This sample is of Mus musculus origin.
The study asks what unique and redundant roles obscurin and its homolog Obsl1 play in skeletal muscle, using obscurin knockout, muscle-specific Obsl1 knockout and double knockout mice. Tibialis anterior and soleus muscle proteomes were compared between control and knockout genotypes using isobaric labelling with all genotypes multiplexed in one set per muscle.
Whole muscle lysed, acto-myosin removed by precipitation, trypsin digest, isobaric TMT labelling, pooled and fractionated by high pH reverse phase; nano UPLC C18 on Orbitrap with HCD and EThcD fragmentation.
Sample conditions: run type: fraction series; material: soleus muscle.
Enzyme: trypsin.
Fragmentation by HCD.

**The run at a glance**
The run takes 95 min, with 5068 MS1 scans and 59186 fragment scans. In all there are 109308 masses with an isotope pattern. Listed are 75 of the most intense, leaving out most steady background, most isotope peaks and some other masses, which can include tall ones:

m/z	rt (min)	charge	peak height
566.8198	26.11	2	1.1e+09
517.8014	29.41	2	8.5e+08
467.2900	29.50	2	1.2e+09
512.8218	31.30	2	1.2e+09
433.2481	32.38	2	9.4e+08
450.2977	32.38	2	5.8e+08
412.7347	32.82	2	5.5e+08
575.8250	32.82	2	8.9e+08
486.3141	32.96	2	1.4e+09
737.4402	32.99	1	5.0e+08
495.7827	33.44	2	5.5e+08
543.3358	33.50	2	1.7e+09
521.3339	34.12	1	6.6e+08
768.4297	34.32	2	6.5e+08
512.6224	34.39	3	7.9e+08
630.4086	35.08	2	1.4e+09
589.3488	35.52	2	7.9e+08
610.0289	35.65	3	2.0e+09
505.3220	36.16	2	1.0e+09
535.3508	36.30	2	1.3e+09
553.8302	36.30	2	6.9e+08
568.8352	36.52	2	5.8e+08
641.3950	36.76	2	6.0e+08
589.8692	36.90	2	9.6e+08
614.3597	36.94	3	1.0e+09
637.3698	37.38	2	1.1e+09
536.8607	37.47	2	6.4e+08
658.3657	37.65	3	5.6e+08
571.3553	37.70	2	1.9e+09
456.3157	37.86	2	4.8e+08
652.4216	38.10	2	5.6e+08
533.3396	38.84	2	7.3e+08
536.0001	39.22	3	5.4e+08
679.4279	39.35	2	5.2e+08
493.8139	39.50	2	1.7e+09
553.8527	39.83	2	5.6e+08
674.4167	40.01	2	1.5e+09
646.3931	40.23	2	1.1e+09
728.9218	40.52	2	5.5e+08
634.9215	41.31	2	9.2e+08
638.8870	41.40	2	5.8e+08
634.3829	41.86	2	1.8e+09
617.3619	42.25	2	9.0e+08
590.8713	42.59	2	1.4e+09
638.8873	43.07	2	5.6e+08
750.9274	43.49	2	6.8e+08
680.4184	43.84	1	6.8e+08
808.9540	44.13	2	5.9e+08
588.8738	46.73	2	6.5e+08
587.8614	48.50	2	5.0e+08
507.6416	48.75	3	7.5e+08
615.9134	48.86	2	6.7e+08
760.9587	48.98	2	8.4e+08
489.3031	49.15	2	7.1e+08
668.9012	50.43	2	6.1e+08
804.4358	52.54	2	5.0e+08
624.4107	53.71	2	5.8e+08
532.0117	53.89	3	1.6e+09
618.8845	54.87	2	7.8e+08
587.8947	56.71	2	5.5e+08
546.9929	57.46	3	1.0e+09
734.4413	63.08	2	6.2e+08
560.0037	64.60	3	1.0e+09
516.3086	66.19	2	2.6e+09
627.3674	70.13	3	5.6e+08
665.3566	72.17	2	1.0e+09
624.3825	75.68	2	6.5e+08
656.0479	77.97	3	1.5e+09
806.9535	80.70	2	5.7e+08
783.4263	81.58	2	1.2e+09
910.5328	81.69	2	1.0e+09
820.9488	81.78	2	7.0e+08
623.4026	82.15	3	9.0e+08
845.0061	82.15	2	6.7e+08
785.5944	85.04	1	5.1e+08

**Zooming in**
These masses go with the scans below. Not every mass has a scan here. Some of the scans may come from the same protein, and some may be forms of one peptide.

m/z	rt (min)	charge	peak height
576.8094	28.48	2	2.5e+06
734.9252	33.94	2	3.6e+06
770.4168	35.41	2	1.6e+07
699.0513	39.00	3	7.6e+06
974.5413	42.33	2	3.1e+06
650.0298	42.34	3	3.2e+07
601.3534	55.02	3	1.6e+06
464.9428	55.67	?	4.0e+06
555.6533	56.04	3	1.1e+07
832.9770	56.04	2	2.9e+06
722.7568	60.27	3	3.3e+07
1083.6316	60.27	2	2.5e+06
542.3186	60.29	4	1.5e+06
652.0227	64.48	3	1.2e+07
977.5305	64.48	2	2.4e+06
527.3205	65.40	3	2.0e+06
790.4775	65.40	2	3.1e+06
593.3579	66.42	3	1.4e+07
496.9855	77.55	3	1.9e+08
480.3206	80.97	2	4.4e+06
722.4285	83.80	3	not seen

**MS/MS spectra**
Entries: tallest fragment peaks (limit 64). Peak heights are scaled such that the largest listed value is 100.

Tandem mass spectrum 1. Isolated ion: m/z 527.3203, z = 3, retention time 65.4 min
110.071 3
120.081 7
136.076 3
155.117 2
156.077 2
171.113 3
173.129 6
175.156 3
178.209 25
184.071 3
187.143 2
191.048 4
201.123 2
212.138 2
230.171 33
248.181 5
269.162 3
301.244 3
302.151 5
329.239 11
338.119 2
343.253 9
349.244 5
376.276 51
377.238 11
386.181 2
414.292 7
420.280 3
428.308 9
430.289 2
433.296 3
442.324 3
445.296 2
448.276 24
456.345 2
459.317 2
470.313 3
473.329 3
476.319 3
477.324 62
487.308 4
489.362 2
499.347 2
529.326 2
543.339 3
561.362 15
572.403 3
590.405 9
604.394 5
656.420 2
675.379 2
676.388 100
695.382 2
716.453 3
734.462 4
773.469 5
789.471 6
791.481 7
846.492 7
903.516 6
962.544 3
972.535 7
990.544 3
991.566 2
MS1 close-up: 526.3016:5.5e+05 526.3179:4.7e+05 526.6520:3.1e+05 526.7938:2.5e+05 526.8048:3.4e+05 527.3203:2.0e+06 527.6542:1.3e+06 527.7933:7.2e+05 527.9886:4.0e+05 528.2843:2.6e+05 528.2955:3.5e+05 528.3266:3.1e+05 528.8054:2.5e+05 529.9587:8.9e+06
Candidate: (tmt)-FAIDIGGSLTK(tmt) 99%
Ion assignments: imm F (120.081), int(IG) (171.113), int(SL-CO) (173.129), int(SL) (201.123), cleaved tag (230.171), a1 (349.244), y1 (376.276), b1 (377.238), a2 (420.280), b2 (448.276), y2-H2O (459.317), y2 (477.324), b3 (561.362), y3-H2O (572.403), y3 (590.405), b4 (676.388), y5-H2O (716.453), y5 (734.462), y6-H2O (773.469), b5 (789.471), y6 (791.481), b6 (846.492), b7 (903.516), b8-H2O (972.535), b8 (990.544)

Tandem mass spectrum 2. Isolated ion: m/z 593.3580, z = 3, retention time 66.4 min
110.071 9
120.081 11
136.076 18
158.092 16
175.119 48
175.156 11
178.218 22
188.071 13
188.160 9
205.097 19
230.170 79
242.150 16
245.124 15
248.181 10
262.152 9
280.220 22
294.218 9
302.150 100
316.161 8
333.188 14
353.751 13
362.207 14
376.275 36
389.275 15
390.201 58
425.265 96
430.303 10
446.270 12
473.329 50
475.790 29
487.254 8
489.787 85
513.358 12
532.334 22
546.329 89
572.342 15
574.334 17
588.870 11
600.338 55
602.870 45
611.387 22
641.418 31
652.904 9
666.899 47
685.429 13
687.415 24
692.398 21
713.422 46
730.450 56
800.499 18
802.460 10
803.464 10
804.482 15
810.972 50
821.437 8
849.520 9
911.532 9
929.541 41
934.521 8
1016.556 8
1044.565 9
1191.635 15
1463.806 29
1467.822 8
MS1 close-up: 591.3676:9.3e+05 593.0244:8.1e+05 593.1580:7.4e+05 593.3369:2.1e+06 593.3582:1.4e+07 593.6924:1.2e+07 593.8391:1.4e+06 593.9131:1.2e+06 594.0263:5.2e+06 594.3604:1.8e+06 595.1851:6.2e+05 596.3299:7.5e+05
Candidate: (tmt)-K(tmt)FDELLQLASR 99%
Ion assignments: imm F (120.081), y1-NH3 (158.092), y1 (175.119), cleaved tag (230.170), y2-NH3 (245.124), y2 (262.152), b1^2 (294.218), y3-NH3 (316.161), y3 (333.188), b3^2 (425.265), y4 (446.270), b4^2 (489.787), b5^2 (546.329), y5 (574.334), b6^2 (602.870), b7^2 (666.899), y6 (687.415), y7 (800.499), b3 (849.520), y8-H2O (911.532), y8 (929.541), y9 (1044.565), y10 (1191.635)

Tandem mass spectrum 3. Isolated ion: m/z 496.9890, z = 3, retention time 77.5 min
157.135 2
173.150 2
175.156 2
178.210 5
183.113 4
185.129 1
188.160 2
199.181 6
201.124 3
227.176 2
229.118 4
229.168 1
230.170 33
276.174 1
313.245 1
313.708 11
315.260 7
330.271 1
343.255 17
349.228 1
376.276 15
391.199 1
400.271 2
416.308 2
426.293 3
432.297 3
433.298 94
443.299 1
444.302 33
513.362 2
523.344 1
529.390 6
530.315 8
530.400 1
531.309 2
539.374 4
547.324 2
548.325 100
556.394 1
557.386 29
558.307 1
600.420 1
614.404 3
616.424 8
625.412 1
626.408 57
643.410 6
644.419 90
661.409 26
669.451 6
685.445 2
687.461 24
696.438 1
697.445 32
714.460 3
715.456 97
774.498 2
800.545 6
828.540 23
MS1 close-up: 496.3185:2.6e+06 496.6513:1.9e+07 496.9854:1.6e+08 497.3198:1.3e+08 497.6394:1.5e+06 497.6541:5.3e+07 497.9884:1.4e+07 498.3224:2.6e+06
Candidate: (tmt)-LTLSALIDGK(tmt) 45%; alternatively (tmt)-LTLSALLDGK(tmt) 45%
Leucine and isoleucine cannot be told apart here.
Ion assignments (best match): int(AL-CO) (157.135), int(LS-H2O) (183.113), int(AL) (185.129), int(LI-CO) (199.181), int(LS) (201.124), int(LI) (227.176), int(ID) (229.118), cleaved tag (230.170), a1 (315.260), b1 (343.255), y1 (376.276), a2 (416.308), b2-H2O (426.293), y2 (433.298), b2 (444.302), a3 (529.390), y3-H2O (530.315), b3-H2O (539.374), y3 (548.325), b3 (557.386), a4 (616.424), b4-H2O (626.408), b4 (644.419), y4 (661.409), a5 (687.461), b5-H2O (697.445), b5 (715.456), y5 (774.498), a6 (800.545), b6 (828.540)

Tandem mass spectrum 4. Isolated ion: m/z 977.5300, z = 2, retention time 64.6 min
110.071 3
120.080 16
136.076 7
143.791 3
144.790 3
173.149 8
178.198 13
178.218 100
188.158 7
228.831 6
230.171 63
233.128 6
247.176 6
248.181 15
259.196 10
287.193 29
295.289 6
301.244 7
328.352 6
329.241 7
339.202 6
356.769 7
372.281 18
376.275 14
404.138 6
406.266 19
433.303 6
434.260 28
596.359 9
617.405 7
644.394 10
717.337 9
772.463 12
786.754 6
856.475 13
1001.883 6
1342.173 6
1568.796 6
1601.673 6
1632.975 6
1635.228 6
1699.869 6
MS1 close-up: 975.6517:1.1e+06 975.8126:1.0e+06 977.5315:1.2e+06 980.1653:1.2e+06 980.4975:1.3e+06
Candidate: (tmt)-GFPLQYYPYYGK(tmt) 99%
Ion assignments: imm F (120.080), imm Y (136.076), cleaved tag (230.171), a1 (259.196), b1 (287.193), int(PLQ) (339.202), y1 (376.275), a2 (406.266), y2 (433.303), b2 (434.260), y3 (596.359), b4 (644.394), b5 (772.463), y5 (856.475)

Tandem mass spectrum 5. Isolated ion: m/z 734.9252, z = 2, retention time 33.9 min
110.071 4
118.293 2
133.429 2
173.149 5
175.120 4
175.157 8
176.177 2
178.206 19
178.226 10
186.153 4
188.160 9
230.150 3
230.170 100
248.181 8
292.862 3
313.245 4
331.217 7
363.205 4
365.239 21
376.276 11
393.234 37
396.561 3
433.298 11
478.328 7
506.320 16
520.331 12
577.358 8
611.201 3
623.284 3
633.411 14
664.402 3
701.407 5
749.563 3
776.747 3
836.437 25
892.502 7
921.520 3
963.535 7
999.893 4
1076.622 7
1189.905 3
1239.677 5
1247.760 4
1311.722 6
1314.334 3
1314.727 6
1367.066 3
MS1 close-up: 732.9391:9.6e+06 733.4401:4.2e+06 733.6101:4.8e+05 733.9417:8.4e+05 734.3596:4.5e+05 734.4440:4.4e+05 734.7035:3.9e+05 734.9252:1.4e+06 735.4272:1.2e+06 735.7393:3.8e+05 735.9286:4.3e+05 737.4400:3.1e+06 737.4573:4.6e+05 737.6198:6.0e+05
Candidate: (tmt)-YDQISLSGK(tmt) 70%
Ion assignments: cleaved tag (230.170), a1 (365.239), y1 (376.276), b1 (393.234), y2 (433.298), y3 (520.331), y4 (633.411), b5 (836.437), y8 (1076.622)

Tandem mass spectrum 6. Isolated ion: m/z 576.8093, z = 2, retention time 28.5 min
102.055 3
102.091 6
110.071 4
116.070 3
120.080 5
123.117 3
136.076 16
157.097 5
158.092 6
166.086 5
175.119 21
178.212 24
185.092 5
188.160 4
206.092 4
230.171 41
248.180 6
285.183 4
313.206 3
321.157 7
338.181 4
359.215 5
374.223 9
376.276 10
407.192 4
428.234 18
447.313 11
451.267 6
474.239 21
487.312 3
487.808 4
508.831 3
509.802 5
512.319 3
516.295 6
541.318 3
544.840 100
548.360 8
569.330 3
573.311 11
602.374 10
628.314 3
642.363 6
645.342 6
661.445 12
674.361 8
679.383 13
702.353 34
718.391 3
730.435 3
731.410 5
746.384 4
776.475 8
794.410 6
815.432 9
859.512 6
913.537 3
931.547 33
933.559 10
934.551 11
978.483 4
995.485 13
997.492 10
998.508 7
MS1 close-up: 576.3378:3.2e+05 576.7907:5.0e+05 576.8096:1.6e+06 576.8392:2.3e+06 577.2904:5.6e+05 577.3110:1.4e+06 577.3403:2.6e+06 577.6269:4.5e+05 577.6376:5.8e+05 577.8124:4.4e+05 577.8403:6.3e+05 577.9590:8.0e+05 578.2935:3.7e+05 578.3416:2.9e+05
Candidate: (tmt)-EDVELYR 99%
Ion assignments: imm E (102.055), imm Y (136.076), y1-NH3 (158.092), y1 (175.119), cleaved tag (230.171), y2-NH3 (321.157), y2 (338.181), b1 (359.215), y3 (451.267), b2 (474.239), b3 (573.311), a4 (674.361), y5 (679.383), b4 (702.353), y6 (794.410), b5 (815.432), b6 (978.483)

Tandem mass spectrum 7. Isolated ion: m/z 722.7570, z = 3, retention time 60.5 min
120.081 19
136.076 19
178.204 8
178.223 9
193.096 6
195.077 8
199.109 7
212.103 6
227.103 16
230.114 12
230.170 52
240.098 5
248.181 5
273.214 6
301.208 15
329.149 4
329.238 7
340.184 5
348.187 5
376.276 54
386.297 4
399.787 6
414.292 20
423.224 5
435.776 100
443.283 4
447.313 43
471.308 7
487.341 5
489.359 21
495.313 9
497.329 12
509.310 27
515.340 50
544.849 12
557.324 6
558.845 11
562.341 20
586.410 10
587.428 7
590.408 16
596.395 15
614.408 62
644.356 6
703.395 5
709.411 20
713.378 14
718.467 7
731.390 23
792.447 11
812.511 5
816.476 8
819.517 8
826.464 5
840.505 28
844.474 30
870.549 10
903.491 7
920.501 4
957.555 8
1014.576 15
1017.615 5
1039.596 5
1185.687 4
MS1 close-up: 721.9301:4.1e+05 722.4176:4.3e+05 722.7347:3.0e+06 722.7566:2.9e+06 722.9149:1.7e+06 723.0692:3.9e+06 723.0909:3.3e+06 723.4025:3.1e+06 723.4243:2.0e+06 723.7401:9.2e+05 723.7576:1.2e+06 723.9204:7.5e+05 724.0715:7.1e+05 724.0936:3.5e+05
Candidate: (tmt)-VNNSSLIGLGYTQTLK(tmt) 99%
Ion assignments: imm Y (136.076), cleaved tag (230.170), b1 (329.238), y1 (376.276), b2 (443.283), y2 (489.359), b3 (557.324), y3 (590.408), b4 (644.356), a5 (703.395), b5-H2O (713.378), y4 (718.467), b5 (731.390), a6 (816.476), y5 (819.517), b6-H2O (826.464), b6 (844.474), b7 (957.555), b8 (1014.576), y7 (1039.596)

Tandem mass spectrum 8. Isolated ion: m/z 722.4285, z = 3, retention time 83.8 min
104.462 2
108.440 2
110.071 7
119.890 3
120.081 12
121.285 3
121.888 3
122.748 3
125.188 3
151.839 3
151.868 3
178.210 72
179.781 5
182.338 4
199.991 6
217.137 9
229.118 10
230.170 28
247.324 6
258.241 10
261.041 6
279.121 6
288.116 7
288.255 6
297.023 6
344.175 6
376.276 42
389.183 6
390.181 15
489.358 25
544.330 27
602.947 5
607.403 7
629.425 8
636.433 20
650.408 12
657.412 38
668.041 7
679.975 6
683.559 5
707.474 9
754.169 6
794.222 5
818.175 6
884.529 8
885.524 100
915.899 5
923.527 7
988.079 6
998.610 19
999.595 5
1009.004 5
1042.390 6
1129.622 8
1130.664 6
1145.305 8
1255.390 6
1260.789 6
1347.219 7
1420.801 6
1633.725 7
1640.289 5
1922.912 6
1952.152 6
Candidate: (tmt)-ISNLIDIMITDAFLK(tmt) 99%
Ion assignments: imm F (120.081), int(ID) (229.118), cleaved tag (230.170), y1 (376.276), y2 (489.358), b3 (544.330), y3 (636.433), b4 (657.412), y4 (707.474), b6 (885.524), y6 (923.527), b7 (998.610)

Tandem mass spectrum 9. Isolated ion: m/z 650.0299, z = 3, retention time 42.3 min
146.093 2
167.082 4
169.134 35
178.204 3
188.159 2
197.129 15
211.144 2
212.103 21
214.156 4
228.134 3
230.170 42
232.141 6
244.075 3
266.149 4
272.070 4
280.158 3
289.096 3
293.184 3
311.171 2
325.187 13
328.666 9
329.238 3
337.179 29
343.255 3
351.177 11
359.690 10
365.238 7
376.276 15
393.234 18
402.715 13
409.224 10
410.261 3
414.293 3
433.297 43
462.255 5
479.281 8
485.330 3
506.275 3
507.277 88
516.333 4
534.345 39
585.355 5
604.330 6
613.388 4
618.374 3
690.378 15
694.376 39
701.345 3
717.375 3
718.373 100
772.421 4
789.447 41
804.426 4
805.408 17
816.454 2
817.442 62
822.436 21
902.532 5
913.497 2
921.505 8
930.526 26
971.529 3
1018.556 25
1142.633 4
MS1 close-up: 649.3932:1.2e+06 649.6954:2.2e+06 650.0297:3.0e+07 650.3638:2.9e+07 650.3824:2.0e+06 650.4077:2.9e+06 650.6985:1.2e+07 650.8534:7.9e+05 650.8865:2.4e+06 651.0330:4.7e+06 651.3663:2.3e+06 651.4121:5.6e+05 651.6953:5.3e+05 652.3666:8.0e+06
Candidate: (tmt)-YNPNVLPVQC(cam)TGK(tmt) 99%
Ion assignments: int(PV-CO) (169.134), int(PV) (197.129), int(LP) (211.144), int(NP) (212.103), int(VQ) (228.134), cleaved tag (230.170), int(QC(cam)) (289.096), int(PNV) (311.171), int(PVQ) (325.187), a1 (365.238), y1 (376.276), b1 (393.234), y5-H2O^2 (402.715), y2 (433.297), a2 (479.281), b2 (507.277), y3-H2O (516.333), y3 (534.345), b3 (604.330), a4 (690.378), y4 (694.376), b4-NH3 (701.345), b4 (718.373), a5 (789.447), y5-H2O (804.426), y5-NH3 (805.408), b5 (817.442), y5 (822.436), a6 (902.532), b6-NH3 (913.497), y6 (921.505), b6 (930.526), y7 (1018.556)

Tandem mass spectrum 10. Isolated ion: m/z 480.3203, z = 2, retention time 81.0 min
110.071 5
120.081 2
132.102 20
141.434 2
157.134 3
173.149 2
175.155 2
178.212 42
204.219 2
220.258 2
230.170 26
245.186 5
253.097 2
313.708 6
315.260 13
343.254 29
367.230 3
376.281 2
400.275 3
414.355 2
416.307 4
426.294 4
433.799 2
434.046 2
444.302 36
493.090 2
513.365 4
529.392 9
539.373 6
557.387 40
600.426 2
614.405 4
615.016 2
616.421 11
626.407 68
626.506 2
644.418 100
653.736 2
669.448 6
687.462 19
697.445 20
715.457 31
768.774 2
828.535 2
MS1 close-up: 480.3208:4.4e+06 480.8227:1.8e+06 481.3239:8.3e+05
Candidate: (tmt)-LTLSALL 45%; alternatively (tmt)-LTLSALI 45%
Leucine and isoleucine cannot be told apart here.
Ion assignments (best match): y1 (132.102), cleaved tag (230.170), y2 (245.186), a1 (315.260), b1 (343.254), a2 (416.307), b2-H2O (426.294), b2 (444.302), a3 (529.392), b3-H2O (539.373), b3 (557.387), a4 (616.421), b4-H2O (626.407), b4 (644.418), a5 (687.462), b5-H2O (697.445), b5 (715.457), b6 (828.535)

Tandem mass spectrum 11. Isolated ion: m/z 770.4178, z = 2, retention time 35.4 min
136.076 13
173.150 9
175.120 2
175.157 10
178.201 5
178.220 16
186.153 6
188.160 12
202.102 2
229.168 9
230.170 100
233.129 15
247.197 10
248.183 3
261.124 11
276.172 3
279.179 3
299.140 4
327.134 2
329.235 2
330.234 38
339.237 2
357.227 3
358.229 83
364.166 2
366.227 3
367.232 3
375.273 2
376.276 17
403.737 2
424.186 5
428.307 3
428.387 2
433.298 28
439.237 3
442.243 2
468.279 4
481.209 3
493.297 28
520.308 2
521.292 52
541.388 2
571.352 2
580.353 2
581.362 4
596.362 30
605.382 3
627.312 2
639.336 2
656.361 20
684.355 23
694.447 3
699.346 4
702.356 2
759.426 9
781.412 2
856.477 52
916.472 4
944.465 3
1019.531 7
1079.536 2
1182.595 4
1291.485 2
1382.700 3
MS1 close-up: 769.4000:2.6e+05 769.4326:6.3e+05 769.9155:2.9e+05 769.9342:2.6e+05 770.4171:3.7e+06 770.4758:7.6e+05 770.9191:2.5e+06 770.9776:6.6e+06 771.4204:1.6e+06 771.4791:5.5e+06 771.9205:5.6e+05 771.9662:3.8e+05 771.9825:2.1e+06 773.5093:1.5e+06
Against scan 4, this peptide measures about 414.22 Da lighter. Recurring here: scan 4's y1, y2, y3 and y5. Shifted by that mass: scan 4's b5 to 358.229 (b1 here).
Candidate: (tmt)-QYYPYYGK(tmt) 99%
Ion assignments: imm Y (136.076), cleaved tag (230.170), int(YP-CO) (233.129), int(YP) (261.124), int(YY-CO) (299.140), int(YY) (327.134), a1 (330.234), b1 (358.229), y1 (376.276), int(YYP) (424.186), y2 (433.298), int(PYYG) (481.209), a2 (493.297), b2 (521.292), y3 (596.362), a3 (656.361), b3 (684.355), y4 (759.426), b4 (781.412), y5 (856.477), a5 (916.472), b5 (944.465), y6 (1019.531), y7 (1182.595)

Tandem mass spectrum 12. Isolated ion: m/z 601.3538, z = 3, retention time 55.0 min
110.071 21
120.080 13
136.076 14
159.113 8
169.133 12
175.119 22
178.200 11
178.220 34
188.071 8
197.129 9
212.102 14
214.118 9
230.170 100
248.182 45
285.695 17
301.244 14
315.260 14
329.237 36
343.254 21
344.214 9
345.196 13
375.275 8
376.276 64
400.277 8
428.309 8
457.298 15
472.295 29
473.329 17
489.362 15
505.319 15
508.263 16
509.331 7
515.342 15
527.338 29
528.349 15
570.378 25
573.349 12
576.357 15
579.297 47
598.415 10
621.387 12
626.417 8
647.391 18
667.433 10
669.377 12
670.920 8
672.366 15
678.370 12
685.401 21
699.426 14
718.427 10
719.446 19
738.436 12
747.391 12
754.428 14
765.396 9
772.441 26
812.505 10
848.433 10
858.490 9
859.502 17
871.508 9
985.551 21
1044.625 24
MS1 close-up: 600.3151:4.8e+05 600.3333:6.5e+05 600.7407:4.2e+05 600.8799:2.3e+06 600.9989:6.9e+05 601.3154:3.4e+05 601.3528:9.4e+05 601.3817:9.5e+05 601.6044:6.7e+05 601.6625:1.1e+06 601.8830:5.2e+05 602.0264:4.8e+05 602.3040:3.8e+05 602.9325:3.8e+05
Candidate: (tmt)-NILDSVNVAAAEK(tmt) 99%
Ion assignments: int(AAA) (214.118), cleaved tag (230.170), b1 (344.214), y1 (376.276), b2 (457.298), y2 (505.319), b3 (570.378), y3 (576.357), y4 (647.391), b4 (685.401), y5 (718.427), b5-H2O (754.428), b5 (772.441), b6 (871.508), b7 (985.551)

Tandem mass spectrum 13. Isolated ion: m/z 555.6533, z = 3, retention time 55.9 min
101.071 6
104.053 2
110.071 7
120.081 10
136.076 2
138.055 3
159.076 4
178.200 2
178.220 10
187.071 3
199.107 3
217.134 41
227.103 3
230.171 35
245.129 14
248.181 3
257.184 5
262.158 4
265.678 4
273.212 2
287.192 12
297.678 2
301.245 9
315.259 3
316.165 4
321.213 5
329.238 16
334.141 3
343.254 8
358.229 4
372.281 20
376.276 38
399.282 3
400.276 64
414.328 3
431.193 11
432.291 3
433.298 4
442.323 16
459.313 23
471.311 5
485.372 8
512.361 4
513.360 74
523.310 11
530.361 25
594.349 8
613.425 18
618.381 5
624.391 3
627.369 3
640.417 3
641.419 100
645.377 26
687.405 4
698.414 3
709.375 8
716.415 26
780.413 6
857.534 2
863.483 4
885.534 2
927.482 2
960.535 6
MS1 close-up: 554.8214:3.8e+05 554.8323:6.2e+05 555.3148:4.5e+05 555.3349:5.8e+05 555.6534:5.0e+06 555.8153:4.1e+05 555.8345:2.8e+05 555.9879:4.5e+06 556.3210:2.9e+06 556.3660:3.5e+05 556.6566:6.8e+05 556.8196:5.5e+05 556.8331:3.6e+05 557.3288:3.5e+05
Candidate: (tmt)-GLLQQSNTMSK(tmt) 95%
Ion assignments: imm Q (101.071), imm M (104.053), cleaved tag (230.171), b1 (287.192), y3^2 (297.678), a2 (372.281), y1 (376.276), b2 (400.276), b3 (513.360), y3 (594.349), a4 (613.425), b4-NH3 (624.391), b4 (641.419)

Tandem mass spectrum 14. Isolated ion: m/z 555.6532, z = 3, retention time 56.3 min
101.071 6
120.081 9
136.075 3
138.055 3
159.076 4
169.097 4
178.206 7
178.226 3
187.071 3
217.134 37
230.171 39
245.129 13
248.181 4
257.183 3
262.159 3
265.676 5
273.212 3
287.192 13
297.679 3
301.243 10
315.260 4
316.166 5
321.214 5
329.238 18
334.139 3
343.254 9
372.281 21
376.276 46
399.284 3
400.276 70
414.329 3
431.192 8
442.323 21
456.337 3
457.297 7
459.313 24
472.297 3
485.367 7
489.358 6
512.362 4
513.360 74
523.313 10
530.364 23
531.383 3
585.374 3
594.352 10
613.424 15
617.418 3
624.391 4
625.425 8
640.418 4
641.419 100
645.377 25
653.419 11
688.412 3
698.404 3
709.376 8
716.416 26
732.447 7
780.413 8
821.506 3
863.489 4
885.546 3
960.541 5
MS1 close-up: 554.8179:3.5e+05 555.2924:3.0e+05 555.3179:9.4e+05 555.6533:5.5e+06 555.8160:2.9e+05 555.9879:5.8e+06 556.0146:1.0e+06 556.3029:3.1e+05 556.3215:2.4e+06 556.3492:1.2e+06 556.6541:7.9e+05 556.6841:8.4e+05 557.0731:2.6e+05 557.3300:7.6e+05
The same precursor as scan 13 and at about the same time. Shared peaks include scan 13's b1, b2, b3, b4, y1, y3 and y3^2.
Candidate: (tmt)-GLLQQSNTMSK(tmt) 95%
Ion assignments: imm Q (101.071), cleaved tag (230.171), b1 (287.192), y3^2 (297.679), a2 (372.281), y1 (376.276), b2 (400.276), int(QSNT) (431.192), a3 (485.367), b3 (513.360), y3 (594.352), a4 (613.424), b4-NH3 (624.391), b4 (641.419)

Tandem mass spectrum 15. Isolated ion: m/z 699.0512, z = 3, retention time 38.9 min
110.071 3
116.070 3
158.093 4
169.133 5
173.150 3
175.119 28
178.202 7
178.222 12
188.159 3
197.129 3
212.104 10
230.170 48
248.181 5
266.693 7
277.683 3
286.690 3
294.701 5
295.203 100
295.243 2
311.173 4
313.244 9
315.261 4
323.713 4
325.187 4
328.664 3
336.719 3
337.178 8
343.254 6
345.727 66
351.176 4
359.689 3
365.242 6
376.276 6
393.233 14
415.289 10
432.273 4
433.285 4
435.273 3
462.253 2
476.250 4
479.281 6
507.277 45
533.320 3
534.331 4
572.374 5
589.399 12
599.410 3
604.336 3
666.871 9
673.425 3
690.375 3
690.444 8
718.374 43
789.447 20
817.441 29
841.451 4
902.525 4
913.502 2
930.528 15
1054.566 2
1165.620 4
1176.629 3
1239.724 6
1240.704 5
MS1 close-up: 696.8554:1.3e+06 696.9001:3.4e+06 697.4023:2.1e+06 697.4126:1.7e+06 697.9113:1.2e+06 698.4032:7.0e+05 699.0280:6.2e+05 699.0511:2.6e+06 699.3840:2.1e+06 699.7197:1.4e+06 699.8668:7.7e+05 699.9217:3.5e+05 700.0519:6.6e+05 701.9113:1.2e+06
Relative to scan 9, the neutral mass is about 147.06 Da heavier. Recurring here: scan 9's b1, b2, b3, b4, b5 and b6. Shifted by that mass: scan 9's y7 to 1165.620 (y8 here).
Candidate: (tmt)-YNPNVLPVQC(triox)TGK(tmt)R 90%
Ion assignments: y1-NH3 (158.093), int(PV-CO) (169.133), y1 (175.119), int(PV) (197.129), int(NP) (212.104), cleaved tag (230.170), y2^2 (266.693), y3-NH3^2 (286.690), y3^2 (295.203), int(PNV) (311.173), int(PVQ) (325.187), y4-H2O^2 (336.719), y4^2 (345.727), a1 (365.242), b1 (393.233), int(GK(tmt)) (415.289), y6-H2O^2 (476.250), a2 (479.281), b2 (507.277), y3-NH3 (572.374), y3 (589.399), b3 (604.336), y4-NH3 (673.425), a4 (690.375), y4 (690.444), b4 (718.374), a5 (789.447), b5 (817.441), a6 (902.525), b6-NH3 (913.502), b6 (930.528), y8 (1165.620)

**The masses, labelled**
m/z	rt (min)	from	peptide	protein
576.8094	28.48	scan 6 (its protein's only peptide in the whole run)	(tmt)-EDVELYR	Apoa1 (rests on one peptide)
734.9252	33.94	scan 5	(tmt)-YDQISLSGK(tmt) (uncertain)	Abca14, if the peptide is right
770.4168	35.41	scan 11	(tmt)-QYYPYYGK(tmt)	Atp1b1
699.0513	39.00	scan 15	(tmt)-YNPNVLPVQC(triox)TGK(tmt)R	Atp1b1
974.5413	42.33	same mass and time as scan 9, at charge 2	(tmt)-YNPNVLPVQC(cam)TGK(tmt)	Atp1b1
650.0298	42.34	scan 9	(tmt)-YNPNVLPVQC(cam)TGK(tmt)	Atp1b1
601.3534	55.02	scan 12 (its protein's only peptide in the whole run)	(tmt)-NILDSVNVAAAEK(tmt)	Mfn1 (rests on one peptide)
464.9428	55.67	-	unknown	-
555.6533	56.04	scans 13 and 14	(tmt)-GLLQQSNTMSK(tmt)	Abca14
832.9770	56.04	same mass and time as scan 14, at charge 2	(tmt)-GLLQQSNTMSK(tmt)	Abca14
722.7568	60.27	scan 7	(tmt)-VNNSSLIGLGYTQTLK(tmt)	Vdac1
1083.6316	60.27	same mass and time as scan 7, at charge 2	(tmt)-VNNSSLIGLGYTQTLK(tmt)	Vdac1
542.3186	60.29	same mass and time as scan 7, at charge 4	(tmt)-VNNSSLIGLGYTQTLK(tmt)	Vdac1
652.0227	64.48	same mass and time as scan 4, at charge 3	(tmt)-GFPLQYYPYYGK(tmt)	Atp1b1
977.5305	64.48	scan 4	(tmt)-GFPLQYYPYYGK(tmt)	Atp1b1
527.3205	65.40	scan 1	(tmt)-FAIDIGGSLTK(tmt)	Pank4
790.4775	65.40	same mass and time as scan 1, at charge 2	(tmt)-FAIDIGGSLTK(tmt)	Pank4
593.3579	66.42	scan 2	(tmt)-K(tmt)FDELLQLASR	Pank4
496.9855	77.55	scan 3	(tmt)-LTLSALIDGK(tmt) (I or L uncertain)	Vdac1 (or a close relative)
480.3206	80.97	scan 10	(tmt)-LTLSALL (I or L uncertain)	Vdac1 (or a close relative)
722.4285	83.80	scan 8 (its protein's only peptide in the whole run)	(tmt)-ISNLIDIMITDAFLK(tmt)	Samhd1 (rests on one peptide)

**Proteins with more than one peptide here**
- Scans 1 and 2: 2 peptides of 4'-phosphopantetheine phosphatase (Pank4, Q80YV4). These scans cover residues 37-47 and 234-244 of its 820 residues.
- Scans 3, 7 and 10: 3 peptides of Non-selective voltage-gated ion channel VDAC1 (Vdac1, Q60932). These scans cover residues 250-265 and 270-279 of its 296 residues. 2 of the peptides could also come from a close relative.
- Scans 4, 9, 11 and 15: 4 peptides of Sodium/potassium-transporting ATPase subunit beta-1 (Atp1b1, P14094). These scans cover residues 205-218 and 238-249 of its 304 residues.